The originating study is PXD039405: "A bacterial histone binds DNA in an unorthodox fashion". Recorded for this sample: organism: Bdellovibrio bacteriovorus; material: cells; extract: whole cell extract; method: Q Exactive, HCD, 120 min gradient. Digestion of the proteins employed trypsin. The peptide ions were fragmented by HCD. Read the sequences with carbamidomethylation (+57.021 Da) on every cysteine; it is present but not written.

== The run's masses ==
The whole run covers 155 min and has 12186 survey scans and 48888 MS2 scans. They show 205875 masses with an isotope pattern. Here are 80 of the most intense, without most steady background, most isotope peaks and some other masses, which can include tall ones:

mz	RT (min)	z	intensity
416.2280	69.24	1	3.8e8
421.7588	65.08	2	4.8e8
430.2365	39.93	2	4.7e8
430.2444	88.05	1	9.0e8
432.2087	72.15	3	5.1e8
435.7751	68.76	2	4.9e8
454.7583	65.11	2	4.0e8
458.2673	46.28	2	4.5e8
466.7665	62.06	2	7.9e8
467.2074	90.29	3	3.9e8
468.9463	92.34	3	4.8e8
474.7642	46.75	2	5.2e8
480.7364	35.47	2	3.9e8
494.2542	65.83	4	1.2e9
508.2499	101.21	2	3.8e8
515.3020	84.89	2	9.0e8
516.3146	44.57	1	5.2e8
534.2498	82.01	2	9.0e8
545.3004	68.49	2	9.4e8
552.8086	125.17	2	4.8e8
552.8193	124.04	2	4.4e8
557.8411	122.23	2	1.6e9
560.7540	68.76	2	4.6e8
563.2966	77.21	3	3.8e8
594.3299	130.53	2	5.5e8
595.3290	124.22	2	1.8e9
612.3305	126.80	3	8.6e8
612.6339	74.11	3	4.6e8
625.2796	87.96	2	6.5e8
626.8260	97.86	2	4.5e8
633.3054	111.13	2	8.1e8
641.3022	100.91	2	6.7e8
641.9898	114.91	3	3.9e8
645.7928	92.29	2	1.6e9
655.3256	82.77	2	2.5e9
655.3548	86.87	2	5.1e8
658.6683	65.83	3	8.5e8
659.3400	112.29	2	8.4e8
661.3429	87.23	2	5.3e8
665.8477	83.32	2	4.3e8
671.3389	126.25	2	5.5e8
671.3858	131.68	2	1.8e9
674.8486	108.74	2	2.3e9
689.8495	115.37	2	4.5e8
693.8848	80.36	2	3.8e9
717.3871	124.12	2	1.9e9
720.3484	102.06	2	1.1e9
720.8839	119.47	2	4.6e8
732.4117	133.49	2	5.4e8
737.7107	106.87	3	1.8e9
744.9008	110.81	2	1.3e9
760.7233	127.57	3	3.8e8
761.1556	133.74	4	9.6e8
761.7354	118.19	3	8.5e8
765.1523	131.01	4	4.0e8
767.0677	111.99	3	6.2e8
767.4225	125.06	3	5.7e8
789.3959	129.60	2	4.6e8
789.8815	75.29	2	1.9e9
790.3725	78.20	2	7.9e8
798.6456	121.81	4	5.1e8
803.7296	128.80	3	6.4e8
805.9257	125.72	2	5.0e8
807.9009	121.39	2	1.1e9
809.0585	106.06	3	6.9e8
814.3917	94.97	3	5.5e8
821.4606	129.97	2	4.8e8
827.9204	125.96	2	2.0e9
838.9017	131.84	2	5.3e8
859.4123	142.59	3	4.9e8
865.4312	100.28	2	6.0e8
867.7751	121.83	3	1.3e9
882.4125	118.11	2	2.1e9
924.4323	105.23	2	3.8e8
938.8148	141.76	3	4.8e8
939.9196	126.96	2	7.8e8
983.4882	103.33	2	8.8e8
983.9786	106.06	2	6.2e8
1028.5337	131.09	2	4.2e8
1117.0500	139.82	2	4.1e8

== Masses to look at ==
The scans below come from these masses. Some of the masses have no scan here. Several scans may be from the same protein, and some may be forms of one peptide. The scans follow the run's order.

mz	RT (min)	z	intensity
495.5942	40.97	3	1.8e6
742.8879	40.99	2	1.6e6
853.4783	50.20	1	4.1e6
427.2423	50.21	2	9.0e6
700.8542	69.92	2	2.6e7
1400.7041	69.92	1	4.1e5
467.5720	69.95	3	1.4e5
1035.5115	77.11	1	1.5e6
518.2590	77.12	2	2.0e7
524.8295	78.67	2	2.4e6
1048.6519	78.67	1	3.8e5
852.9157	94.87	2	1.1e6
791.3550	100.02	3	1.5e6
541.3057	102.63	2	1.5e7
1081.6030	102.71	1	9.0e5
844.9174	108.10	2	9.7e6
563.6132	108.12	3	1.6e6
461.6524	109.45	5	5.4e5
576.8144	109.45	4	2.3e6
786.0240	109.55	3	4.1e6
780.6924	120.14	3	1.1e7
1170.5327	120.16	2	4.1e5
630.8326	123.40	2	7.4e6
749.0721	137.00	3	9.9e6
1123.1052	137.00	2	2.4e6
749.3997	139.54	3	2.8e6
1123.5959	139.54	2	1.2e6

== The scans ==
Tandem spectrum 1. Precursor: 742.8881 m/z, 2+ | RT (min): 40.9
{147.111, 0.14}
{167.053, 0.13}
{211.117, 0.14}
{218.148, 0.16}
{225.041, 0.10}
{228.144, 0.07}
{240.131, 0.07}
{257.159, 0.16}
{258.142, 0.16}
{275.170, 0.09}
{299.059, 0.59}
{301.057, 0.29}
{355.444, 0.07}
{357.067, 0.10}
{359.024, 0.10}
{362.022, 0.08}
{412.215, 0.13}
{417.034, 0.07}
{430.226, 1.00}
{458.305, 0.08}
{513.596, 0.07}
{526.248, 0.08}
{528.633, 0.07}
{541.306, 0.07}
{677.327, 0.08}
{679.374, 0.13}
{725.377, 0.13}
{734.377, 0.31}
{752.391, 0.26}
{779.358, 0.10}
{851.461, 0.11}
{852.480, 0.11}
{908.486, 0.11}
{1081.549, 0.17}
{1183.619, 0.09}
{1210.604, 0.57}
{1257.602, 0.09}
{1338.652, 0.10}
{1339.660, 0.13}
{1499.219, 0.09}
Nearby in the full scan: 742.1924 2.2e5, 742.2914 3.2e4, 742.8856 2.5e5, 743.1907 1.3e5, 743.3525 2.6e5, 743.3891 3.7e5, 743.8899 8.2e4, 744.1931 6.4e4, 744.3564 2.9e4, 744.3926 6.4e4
ID: ARPIQGEVTEEQK - 0.99
From: ATP-dependent RNA helicase (rhlB, Q6MHS8)
Assignments:
147.111	y(1)
211.117	b(2)-NH3
228.144	b(2)
257.159	y(2)-H2O
258.142	y(2)-NH3
275.170	y(2)
734.377	parent-NH3 2+
752.391	b(7)
851.461	b(8)
1081.549	b(10)
1210.604	b(11)
1257.602	y(11)
1338.652	b(12)
1339.660	b(12) isotope

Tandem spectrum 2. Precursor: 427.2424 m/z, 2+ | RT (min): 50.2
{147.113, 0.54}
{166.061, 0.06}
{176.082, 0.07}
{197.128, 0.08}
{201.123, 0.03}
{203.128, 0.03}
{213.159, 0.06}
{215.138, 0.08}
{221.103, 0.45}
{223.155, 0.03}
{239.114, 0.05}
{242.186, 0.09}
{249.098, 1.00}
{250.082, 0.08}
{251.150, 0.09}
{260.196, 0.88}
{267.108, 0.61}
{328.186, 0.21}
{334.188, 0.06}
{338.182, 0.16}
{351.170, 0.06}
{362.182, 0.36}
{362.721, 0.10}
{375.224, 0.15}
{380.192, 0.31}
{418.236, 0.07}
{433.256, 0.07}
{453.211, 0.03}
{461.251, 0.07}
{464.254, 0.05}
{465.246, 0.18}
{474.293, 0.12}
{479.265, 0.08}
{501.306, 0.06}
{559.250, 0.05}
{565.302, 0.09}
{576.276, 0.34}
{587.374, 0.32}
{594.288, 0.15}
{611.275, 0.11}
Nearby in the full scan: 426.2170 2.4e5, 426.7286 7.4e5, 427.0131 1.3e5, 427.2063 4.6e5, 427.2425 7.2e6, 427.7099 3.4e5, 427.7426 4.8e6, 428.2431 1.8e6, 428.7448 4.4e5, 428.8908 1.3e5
ID: EHLVDLK - 0.99
From: ATP-dependent RNA helicase (rhlB, Q6MHS8)
Assignments:
147.113	y(1)
213.159	internal-LV
223.155	internal-HL-CO
239.114	a(2)
242.186	y(2)-H2O
249.098	b(2)-H2O
251.150	internal-HL
260.196	y(2)
267.108	b(2)
328.186	internal-LVD
362.182	b(3)-H2O
362.721	y(6) 2+
375.224	y(3)
380.192	b(3)
418.236	parent-H2O 2+
461.251	b(4)-H2O
465.246	internal-HLVD
474.293	y(4)
479.265	b(4)
576.276	b(5)-H2O
587.374	y(5)
594.288	b(5)

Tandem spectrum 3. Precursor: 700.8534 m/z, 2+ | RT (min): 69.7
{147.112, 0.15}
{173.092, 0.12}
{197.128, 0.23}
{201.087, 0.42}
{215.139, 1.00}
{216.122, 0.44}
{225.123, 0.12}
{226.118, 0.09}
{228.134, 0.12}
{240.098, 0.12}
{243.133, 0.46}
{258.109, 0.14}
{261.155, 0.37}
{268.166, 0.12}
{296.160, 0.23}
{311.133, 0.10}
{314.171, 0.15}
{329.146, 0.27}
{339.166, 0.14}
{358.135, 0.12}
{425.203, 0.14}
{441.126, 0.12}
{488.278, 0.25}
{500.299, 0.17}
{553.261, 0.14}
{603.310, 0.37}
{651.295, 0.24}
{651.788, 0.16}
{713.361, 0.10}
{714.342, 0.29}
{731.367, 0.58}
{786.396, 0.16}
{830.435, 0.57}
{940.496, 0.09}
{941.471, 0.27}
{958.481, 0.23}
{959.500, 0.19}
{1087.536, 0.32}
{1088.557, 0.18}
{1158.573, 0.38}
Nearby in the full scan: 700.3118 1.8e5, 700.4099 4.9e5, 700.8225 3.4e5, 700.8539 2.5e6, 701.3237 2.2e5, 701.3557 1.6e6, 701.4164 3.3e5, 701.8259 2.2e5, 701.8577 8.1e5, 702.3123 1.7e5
ID: ELAEQVQDNINK - 0.99
From: ATP-dependent RNA helicase (rhlB, Q6MHS8)
Assignments:
147.112	y(1)
173.092	internal-AE-CO
201.087	internal-AE
215.139	a(2)
225.123	b(2)-H2O
228.134	internal-QV
240.098	internal-EQ-H2O
243.133	b(2)
258.109	internal-EQ
261.155	y(2)
296.160	b(3)-H2O
311.133	internal-AEQ-H2O
314.171	b(3)
329.146	internal-AEQ
358.135	internal-QDN
425.203	b(4)-H2O
488.278	y(4)
553.261	b(5)-H2O
603.310	y(5)
713.361	y(6)-H2O
714.342	y(6)-NH3
731.367	y(6)
830.435	y(7)
941.471	y(8)-NH3
1087.536	y(9)
1158.573	y(10)

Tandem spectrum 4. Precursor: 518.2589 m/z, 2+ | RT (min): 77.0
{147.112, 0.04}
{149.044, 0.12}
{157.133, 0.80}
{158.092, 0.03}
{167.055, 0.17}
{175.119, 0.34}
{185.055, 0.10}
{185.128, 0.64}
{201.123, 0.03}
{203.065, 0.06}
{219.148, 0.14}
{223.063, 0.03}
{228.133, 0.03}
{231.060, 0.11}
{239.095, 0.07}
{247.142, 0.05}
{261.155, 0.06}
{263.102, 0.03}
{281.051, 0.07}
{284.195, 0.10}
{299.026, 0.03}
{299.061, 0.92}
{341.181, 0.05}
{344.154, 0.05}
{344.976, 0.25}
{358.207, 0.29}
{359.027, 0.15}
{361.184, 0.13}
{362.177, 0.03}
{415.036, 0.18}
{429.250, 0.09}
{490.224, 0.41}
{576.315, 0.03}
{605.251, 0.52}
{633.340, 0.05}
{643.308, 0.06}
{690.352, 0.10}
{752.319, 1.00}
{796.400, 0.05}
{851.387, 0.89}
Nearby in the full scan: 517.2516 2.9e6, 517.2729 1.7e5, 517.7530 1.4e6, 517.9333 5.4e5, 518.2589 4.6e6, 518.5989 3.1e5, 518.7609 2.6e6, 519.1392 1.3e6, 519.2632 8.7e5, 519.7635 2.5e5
ID: AIVFDEADR - 0.99
From: ATP-dependent RNA helicase (rhlB, Q6MHS8)
Assignments:
157.133	a(2)
158.092	y(1)-NH3
175.119	y(1)
185.128	b(2)
219.148	internal-VF-CO
247.142	internal-VF
263.102	internal-FD
284.195	b(3)
344.154	y(3)-NH3
361.184	y(3)
490.224	y(4)
605.251	y(5)
752.319	y(6)
851.387	y(7)

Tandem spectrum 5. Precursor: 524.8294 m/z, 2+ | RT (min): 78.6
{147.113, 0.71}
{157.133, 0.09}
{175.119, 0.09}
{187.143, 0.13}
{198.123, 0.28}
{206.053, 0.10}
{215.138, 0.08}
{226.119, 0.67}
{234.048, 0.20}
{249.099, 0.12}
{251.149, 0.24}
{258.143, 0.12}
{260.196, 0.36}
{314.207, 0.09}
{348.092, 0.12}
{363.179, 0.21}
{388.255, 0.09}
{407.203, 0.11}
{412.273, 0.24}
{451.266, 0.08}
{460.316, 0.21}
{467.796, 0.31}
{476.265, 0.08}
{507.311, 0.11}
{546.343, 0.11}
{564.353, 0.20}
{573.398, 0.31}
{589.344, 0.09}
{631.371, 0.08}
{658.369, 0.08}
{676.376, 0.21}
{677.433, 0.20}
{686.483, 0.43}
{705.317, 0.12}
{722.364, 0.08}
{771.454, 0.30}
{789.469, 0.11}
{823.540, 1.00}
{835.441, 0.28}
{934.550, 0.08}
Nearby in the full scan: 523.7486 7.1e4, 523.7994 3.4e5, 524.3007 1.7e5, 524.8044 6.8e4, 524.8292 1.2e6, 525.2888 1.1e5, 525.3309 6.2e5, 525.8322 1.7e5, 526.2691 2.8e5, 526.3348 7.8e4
ID: PQHLLSLLK - 0.99
From: ATP-dependent RNA helicase (rhlB, Q6MHS8)
Assignments:
147.113	y(1)
198.123	a(2)
226.119	b(2)
251.149	internal-HL
260.196	y(2)
314.207	internal-LLS
363.179	b(3)
412.273	y(7) 2+
451.266	internal-HLLS
460.316	y(4)
467.796	y(8)-NH3 2+
476.265	b(4)
573.398	y(5)
589.344	b(5)
658.369	b(6)-H2O
676.376	b(6)
686.483	y(6)
771.454	b(7)-H2O
789.469	b(7)
823.540	y(7)

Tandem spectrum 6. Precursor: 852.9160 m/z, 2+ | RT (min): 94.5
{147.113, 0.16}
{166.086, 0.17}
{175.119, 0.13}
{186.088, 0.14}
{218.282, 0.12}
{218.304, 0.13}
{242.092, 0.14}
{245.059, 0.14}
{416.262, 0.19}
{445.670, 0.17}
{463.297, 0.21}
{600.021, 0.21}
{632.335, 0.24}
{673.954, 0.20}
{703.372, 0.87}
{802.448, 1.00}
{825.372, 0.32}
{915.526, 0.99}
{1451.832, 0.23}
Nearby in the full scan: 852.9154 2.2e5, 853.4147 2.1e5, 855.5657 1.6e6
ID: AENDM(ox)NVLVATDVAAR - 0.90
From: ATP-dependent RNA helicase (rhlB, Q6MHS8)
Assignments:
175.119	y(1)
416.262	y(4)
632.335	y(6)
703.372	y(7)
802.448	y(8)
915.526	y(9)

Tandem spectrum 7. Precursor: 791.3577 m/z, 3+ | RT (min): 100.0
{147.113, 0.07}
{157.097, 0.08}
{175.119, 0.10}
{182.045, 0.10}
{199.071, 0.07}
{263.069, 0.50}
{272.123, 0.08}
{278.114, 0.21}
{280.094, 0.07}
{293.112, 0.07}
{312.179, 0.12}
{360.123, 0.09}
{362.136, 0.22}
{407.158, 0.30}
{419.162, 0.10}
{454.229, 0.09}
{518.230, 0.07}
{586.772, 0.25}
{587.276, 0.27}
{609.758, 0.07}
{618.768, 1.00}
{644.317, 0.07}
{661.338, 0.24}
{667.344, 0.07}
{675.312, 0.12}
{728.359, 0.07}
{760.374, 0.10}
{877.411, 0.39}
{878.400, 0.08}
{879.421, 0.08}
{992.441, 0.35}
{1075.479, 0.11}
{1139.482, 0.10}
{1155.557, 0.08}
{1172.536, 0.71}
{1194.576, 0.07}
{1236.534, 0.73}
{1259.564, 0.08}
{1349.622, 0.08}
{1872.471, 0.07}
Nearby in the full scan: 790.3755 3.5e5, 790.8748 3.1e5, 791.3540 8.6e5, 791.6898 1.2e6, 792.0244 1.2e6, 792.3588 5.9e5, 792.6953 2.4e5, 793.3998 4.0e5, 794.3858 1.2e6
ID: GVDM(ox)VVNYELPM(ox)DSESYVHR - 0.99
From: ATP-dependent RNA helicase (rhlB, Q6MHS8)
Assignments:
157.097	b(2)
175.119	y(1)
263.069	internal-DM(ox)
272.123	b(3)
278.114	internal-NY
293.112	internal-YE
312.179	y(2)
360.123	internal-PM(ox)D
362.136	internal-VDM(ox)
407.158	internal-NYE
419.162	b(4)
454.229	b(5)-CH4SO
518.230	b(5)
586.772	y(10)-CH4SO 2+
587.276	y(10)-CH4SO 2+ isotope
609.758	y(10)-H2O 2+
618.768	y(10) 2+
644.317	y(5)-NH3
661.338	y(5)
667.344	b(7)-CH4SO
675.312	y(11) 2+
877.411	y(7)
878.400	y(14) 2+
992.441	y(8)
1075.479	y(9)-CH4SO
1139.482	y(9)
1172.536	y(10)-CH4SO
1236.534	y(10)
1349.622	y(11)

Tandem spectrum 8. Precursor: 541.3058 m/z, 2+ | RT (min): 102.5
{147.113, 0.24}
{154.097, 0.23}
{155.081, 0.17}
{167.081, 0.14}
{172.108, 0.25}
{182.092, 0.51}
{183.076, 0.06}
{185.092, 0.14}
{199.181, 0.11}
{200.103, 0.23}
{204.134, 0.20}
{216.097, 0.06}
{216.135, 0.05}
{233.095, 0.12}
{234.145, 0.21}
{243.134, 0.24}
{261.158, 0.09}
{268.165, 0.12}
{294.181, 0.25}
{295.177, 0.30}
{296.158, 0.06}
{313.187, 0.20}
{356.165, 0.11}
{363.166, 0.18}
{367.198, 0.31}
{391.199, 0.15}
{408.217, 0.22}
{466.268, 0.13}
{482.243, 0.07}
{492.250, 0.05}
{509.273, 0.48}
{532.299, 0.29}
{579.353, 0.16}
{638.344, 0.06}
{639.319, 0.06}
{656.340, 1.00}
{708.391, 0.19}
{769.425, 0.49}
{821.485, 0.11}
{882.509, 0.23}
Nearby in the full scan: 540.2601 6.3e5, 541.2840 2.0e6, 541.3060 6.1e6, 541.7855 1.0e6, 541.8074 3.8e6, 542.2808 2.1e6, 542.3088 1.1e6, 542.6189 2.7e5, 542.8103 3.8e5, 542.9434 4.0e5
ID: QAIIFTNFK - 0.99
From: ATP-dependent RNA helicase (rhlB, Q6MHS8)
Assignments:
147.113	y(1)
172.108	a(2)
182.092	b(2)-H2O
183.076	b(2)-NH3
200.103	b(2)
216.097	internal-TN
261.158	internal-IF
294.181	y(2)
295.177	b(3)-H2O
296.158	b(3)-NH3
313.187	b(3)
363.166	internal-FTN
391.199	y(3)-NH3
492.250	y(4)-NH3
509.273	y(4)
532.299	parent-H2O 2+
639.319	y(5)-NH3
656.340	y(5)
769.425	y(6)
882.509	y(7)

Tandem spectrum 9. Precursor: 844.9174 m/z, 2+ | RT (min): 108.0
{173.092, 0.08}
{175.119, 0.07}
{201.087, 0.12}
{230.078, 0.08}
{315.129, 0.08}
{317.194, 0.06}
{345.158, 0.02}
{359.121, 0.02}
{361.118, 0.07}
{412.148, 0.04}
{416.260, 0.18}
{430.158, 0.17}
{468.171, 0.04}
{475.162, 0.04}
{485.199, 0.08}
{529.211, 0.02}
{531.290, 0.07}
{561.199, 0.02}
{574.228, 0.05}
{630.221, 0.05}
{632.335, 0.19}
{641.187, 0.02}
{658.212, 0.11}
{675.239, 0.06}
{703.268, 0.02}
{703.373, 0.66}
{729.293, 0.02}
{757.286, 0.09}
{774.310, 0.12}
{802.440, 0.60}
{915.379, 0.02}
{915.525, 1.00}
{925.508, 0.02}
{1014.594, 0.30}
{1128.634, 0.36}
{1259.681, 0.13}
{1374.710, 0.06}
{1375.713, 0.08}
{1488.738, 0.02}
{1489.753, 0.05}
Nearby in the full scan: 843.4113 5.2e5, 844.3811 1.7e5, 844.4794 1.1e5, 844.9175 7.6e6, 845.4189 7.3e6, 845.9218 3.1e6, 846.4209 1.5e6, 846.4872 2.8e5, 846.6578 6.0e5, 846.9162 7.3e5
Against scan 6, this peptide measures about 16.00 Da lighter. Shared peaks include scan 6's y(1), y(4), y(6), y(7), y(8) and y(9).
ID: AENDMNVLVATDVAAR - 0.99
From: ATP-dependent RNA helicase (rhlB, Q6MHS8)
Assignments:
173.092	a(2)
175.119	y(1)
201.087	b(2)
230.078	internal-ND
315.129	b(3)
317.194	y(3)
345.158	internal-MNV
359.121	internal-END
361.118	internal-NDM
412.148	b(4)-H2O
416.260	y(4)
430.158	b(4)
475.162	internal-NDMN
531.290	y(5)
561.199	b(5)
632.335	y(6)
658.212	b(6)-NH3
675.239	b(6)
703.373	y(7)
757.286	b(7)-NH3
774.310	b(7)
802.440	y(8)
915.525	y(9)
1014.594	y(10)
1128.634	y(11)
1259.681	y(12)
1374.710	y(13)
1375.713	y(13) isotope
1488.738	y(14)

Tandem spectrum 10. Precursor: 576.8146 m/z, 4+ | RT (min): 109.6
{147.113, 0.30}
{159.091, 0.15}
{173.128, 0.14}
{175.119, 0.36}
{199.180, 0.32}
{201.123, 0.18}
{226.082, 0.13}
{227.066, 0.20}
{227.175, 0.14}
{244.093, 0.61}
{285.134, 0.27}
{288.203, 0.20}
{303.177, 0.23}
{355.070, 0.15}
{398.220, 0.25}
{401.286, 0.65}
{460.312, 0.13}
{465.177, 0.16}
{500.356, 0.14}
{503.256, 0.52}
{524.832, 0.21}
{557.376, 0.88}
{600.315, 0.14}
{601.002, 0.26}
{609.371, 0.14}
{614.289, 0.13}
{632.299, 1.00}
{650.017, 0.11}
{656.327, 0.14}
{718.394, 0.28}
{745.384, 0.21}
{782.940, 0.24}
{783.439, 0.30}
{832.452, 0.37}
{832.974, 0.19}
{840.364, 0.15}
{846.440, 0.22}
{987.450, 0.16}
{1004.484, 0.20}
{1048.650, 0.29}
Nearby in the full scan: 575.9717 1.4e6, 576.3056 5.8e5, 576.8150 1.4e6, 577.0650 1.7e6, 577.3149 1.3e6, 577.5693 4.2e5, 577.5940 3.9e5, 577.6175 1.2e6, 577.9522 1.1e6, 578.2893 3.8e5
ID: DQIFHVGSDEKPQHLLSLLK - 0.90
From: ATP-dependent RNA helicase (rhlB, Q6MHS8)
Assignments:
147.113	y(1)
226.082	b(2)-H2O
227.066	b(2)-NH3
244.093	b(2)
398.220	internal-IFH
460.312	y(4)
524.832	y(9) 2+
601.002	y(16) 3+
782.940	y(14) 2+
783.439	y(14) 2+ isotope
1048.650	y(9)

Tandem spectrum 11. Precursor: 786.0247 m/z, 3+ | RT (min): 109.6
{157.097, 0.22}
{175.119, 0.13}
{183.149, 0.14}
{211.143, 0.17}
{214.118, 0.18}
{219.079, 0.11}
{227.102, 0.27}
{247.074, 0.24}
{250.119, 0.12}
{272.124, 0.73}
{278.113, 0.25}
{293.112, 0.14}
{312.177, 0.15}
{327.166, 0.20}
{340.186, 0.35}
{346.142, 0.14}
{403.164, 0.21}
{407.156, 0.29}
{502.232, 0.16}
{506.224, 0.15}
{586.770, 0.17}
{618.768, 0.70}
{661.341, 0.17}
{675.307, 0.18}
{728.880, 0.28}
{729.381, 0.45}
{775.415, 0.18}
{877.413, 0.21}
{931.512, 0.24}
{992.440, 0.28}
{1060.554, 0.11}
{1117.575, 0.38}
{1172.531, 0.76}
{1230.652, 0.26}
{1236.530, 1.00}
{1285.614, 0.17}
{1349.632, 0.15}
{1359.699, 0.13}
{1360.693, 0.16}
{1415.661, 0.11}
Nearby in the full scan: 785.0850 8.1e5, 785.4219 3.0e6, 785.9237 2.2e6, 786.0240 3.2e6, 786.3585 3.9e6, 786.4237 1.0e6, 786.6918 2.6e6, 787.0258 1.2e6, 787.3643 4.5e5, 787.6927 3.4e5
Against scan 7, this peptide measures about 16.00 Da lighter. Recurring here: that scan's y(1), y(2), y(5), y(7), y(8), y(10), y(10) 2+ and y(11) 2+. Shifted by that mass: that scan's b(4) to 403.164, b(5) to 502.232.
ID: GVDMVVNYELPM(ox)DSESYVHR - 0.99
From: ATP-dependent RNA helicase (rhlB, Q6MHS8)
Assignments:
157.097	b(2)
175.119	y(1)
214.118	internal-VN
219.079	internal-DM-CO
247.074	internal-DM
250.119	internal-NY-CO
272.124	b(3)
278.113	internal-NY
293.112	internal-YE
312.177	y(2)
346.142	internal-VDM
403.164	b(4)
407.156	internal-NYE
502.232	b(5)
506.224	internal-VNYE
586.770	y(10)-CH4SO 2+
618.768	y(10) 2+
661.341	y(5)
675.307	y(11) 2+
877.413	y(7)
992.440	y(8)
1172.531	y(10)-CH4SO
1236.530	y(10)
1285.614	y(11)-CH4SO
Probable second peptide in the scan: LPELGEGVTEGELVK, charge 2, m/z 785.42; its peaks: b(2) 211.143, b(3) 340.186, y(7) 775.415, y(9) 931.512, y(10) 1060.554, y(11) 1117.575, y(12) 1230.652, y(13) 1359.699

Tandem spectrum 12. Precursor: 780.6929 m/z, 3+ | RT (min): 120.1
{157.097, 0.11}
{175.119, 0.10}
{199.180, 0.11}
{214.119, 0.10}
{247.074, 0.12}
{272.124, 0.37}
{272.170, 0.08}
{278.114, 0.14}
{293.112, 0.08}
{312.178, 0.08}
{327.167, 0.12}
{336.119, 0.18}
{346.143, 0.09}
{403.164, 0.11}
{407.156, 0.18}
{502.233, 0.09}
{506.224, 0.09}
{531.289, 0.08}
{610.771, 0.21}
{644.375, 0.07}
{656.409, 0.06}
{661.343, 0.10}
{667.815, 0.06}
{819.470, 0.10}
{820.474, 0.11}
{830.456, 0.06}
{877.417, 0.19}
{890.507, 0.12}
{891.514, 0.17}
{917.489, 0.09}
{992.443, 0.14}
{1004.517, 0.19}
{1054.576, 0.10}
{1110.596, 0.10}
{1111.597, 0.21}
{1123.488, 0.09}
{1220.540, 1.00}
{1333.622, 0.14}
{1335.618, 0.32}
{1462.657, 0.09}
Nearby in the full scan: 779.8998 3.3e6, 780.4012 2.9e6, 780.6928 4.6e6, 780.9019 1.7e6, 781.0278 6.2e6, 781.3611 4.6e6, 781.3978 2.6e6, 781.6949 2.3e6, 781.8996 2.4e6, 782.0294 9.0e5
Relative to scan 11, this peptide measures about 16.00 Da lighter. Recurring here: that scan's b(3), b(4), b(5), y(1), y(2), y(5), y(7) and y(8). Shifted by that mass, divided by the ion's charge: scan 11's y(10) to 1220.540, y(10) 2+ to 610.771.
ID: GVDMVVNYELPMDSESYVHR - 0.99
From: ATP-dependent RNA helicase (rhlB, Q6MHS8)
Assignments:
157.097	b(2)
175.119	y(1)
214.119	internal-VN
247.074	internal-DM
272.124	b(3)
278.114	internal-NY
293.112	internal-YE
312.178	y(2)
346.143	internal-VDM
403.164	b(4)
407.156	internal-NYE
502.233	b(5)
506.224	internal-VNYE
610.771	y(10) 2+
661.343	y(5)
877.417	y(7)
992.443	y(8)
1123.488	y(9)
1220.540	y(10)
1333.622	y(11)
1462.657	y(12)

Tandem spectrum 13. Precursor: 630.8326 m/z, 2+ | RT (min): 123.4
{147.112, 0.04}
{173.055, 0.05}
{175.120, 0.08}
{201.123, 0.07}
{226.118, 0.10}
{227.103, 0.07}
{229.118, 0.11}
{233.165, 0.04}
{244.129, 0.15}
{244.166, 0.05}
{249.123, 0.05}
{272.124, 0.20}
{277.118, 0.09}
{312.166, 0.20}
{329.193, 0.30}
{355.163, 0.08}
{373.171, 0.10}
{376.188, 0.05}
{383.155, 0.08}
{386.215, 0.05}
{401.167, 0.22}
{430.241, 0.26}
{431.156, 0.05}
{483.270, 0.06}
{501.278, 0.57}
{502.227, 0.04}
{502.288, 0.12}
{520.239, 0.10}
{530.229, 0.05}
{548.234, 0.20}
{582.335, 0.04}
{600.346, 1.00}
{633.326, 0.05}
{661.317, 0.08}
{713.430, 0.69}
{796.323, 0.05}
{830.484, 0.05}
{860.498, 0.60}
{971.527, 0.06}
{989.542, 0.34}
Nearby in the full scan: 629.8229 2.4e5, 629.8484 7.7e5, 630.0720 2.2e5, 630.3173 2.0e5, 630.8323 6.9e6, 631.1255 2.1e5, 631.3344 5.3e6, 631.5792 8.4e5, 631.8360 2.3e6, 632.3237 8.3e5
ID: N(deam)GVEFIVATPGR - 0.99
From: ATP-dependent RNA helicase (rhlB, Q6MHS8)
Assignments:
173.055	b(2)
175.120	y(1)
201.123	internal-VE-CO
229.118	internal-VE
244.129	a(3)
249.123	internal-EF-CO
272.124	b(3)
277.118	internal-EF
312.166	y(3)-NH3
329.193	y(3)
373.171	a(4)
376.188	internal-VEF
383.155	b(4)-H2O
401.167	b(4)
430.241	y(4)
483.270	y(5)-H2O
501.278	y(5)
520.239	a(5)
530.229	b(5)-H2O
548.234	b(5)
582.335	y(6)-H2O
600.346	y(6)
633.326	a(6)
661.317	b(6)
713.430	y(7)
860.498	y(8)
971.527	y(9)-H2O
989.542	y(9)

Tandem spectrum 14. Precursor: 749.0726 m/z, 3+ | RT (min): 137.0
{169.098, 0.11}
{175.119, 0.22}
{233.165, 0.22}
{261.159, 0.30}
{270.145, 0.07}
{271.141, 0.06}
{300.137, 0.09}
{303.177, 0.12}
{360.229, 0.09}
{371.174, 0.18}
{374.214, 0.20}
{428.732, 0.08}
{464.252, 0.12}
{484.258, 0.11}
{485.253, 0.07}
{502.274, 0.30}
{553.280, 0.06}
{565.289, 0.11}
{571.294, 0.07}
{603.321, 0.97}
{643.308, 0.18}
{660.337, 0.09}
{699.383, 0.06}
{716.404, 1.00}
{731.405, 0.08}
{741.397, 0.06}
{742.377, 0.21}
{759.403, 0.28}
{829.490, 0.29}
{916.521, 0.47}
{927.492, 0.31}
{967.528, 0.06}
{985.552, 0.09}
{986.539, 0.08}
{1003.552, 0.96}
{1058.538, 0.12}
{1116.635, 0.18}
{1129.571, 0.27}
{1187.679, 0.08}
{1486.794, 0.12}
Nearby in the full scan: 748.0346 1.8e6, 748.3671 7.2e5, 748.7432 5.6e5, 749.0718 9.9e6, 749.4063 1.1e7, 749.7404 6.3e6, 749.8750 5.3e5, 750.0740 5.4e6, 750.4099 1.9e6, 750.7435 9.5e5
ID: FLVENGVPAMAISSLLTQAQR - 0.99
From: ATP-dependent RNA helicase (rhlB, Q6MHS8)
Assignments:
169.098	internal-PA
175.119	y(1)
233.165	a(2)
261.159	b(2)
271.141	internal-NGV
300.137	internal-PAM
303.177	y(2)
360.229	b(3)
371.174	internal-PAMA
374.214	y(3)
484.258	internal-PAMAI
485.253	y(4)-NH3
502.274	y(4)
571.294	internal-PAMAIS
603.321	b(5)
643.308	b(6)-NH3
660.337	b(6)
699.383	y(6)-NH3
716.404	y(6)
731.405	a(7)
741.397	b(7)-H2O
742.377	b(7)-NH3
759.403	b(7)
829.490	y(7)
916.521	y(8)
927.492	b(9)
985.552	y(9)-H2O
1003.552	y(9)
1058.538	b(10)
1116.635	y(10)
1129.571	b(11)
1187.679	y(11)
1486.794	y(14)

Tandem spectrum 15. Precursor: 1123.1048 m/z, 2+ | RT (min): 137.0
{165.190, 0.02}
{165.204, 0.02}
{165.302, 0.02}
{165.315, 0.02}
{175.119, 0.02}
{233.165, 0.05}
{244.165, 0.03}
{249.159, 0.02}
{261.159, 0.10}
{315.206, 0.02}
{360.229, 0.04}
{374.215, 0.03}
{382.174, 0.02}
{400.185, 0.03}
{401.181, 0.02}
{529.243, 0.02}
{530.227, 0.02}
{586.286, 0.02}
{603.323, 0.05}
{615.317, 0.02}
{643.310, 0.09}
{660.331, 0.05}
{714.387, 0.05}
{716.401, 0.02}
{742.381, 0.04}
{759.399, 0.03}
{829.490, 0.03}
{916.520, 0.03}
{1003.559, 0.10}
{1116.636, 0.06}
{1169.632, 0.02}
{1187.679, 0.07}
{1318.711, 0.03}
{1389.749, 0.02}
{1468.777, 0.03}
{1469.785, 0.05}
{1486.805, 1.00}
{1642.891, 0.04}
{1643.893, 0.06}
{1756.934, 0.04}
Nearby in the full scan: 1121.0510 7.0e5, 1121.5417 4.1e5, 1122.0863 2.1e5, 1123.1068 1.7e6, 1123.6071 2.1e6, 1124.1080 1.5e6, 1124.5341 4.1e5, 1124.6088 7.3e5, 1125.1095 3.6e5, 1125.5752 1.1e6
Same neutral mass as scan 14, at another charge and at about the same time. Recurring here: scan 14's y(3), y(6), y(7), y(8), y(9), y(10), y(11) and y(14).
ID: FLVENGVPAMAISSLLTQAQR - 0.99
From: ATP-dependent RNA helicase (rhlB, Q6MHS8)
Assignments:
175.119	y(1)
233.165	a(2)
261.159	b(2)
360.229	b(3)
374.215	y(3)
400.185	internal-VENG
586.286	b(5)-NH3
603.323	b(5)
643.310	b(6)-NH3
660.331	b(6)
716.401	y(6)
742.381	b(7)-NH3
759.399	b(7)
829.490	y(7)
916.520	y(8)
1003.559	y(9)
1116.636	y(10)
1187.679	y(11)
1318.711	y(12)
1389.749	y(13)
1468.777	y(14)-H2O
1469.785	y(14)-NH3
1486.805	y(14)
1642.891	b(16)
1643.893	b(16) isotope
1756.934	y(17)

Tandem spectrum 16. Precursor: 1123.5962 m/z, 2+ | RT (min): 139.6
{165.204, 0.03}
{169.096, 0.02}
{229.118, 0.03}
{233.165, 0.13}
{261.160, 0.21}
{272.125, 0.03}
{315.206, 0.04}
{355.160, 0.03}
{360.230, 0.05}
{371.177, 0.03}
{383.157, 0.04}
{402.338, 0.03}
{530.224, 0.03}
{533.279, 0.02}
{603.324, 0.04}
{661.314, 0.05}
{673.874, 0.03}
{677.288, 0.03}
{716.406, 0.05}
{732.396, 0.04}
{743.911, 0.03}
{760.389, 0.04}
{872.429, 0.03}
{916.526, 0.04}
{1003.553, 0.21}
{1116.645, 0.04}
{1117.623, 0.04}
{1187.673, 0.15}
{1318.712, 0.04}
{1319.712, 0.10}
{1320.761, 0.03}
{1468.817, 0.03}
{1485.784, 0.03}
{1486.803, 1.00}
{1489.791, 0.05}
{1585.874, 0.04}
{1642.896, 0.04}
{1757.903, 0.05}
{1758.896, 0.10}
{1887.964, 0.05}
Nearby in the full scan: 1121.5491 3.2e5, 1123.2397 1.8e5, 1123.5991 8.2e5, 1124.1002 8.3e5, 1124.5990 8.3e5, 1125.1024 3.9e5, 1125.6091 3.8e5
Against scan 14, the neutral mass is about 0.98 Da heavier. Shared peaks include that scan's b(2), b(3), y(6), y(8), y(9), y(10), y(11) and y(14). Shifted by that mass: scan 14's b(6) to 661.314, b(7) to 760.389.
ID: FLVEN(deam)GVPAMAISSLLTQAQR - 0.98
From: ATP-dependent RNA helicase (rhlB, Q6MHS8)
Assignments:
169.096	internal-PA
229.118	internal-VE
233.165	a(2)
261.160	b(2)
272.125	internal-N(deam)GV
360.230	b(3)
371.177	internal-PAMA
603.324	y(5)
661.314	b(6)
716.406	y(6)
732.396	a(7)
743.911	y(14) 2+
760.389	b(7)
916.526	y(8)
1003.553	y(9)
1116.645	y(10)
1187.673	y(11)
1318.712	y(12)
1468.817	y(14)-H2O
1486.803	y(14)
1585.874	y(15)
1642.896	y(16)
1757.903	y(17)

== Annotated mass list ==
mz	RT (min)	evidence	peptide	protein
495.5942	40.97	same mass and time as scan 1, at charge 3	ARPIQGEVTEEQK	rhlB
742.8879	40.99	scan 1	ARPIQGEVTEEQK	rhlB
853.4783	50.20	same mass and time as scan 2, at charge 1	EHLVDLK	rhlB
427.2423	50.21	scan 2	EHLVDLK	rhlB
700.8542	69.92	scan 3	ELAEQVQDNINK	rhlB
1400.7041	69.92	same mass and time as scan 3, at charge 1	ELAEQVQDNINK	rhlB
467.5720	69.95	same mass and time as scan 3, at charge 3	ELAEQVQDNINK	rhlB
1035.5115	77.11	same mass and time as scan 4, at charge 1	AIVFDEADR	rhlB
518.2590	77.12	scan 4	AIVFDEADR	rhlB
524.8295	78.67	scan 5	PQHLLSLLK	rhlB
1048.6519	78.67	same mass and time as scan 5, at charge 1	PQHLLSLLK	rhlB
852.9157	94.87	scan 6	AENDM(ox)NVLVATDVAAR	rhlB
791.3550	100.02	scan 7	GVDM(ox)VVNYELPM(ox)DSESYVHR	rhlB
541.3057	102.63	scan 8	QAIIFTNFK	rhlB
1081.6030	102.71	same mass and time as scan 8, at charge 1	QAIIFTNFK	rhlB
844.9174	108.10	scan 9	AENDMNVLVATDVAAR	rhlB
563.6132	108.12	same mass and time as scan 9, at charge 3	AENDMNVLVATDVAAR	rhlB
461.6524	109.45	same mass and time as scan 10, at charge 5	DQIFHVGSDEKPQHLLSLLK	rhlB
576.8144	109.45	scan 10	DQIFHVGSDEKPQHLLSLLK	rhlB
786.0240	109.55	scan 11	GVDMVVNYELPM(ox)DSESYVHR	rhlB
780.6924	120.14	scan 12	GVDMVVNYELPMDSESYVHR	rhlB
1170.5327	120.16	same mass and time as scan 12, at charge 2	GVDMVVNYELPMDSESYVHR	rhlB
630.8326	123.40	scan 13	N(deam)GVEFIVATPGR	rhlB
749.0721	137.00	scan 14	FLVENGVPAMAISSLLTQAQR	rhlB
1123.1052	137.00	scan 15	FLVENGVPAMAISSLLTQAQR	rhlB
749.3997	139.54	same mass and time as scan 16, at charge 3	FLVEN(deam)GVPAMAISSLLTQAQR	rhlB
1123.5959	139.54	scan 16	FLVEN(deam)GVPAMAISSLLTQAQR	rhlB

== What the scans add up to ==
- Scans 1, 2, 3, 4, 5, 6, 7, 8, 9, 10, 11, 12, 13, 14, 15 and 16: 11 peptides of ATP-dependent RNA helicase (rhlB, Q6MHS8). These scans cover residues 66-78, 103-114, 141-152, 159-165, 169-177, 239-258, 264-272, 281-301, 310-325 and 331-350 of its 549 residues.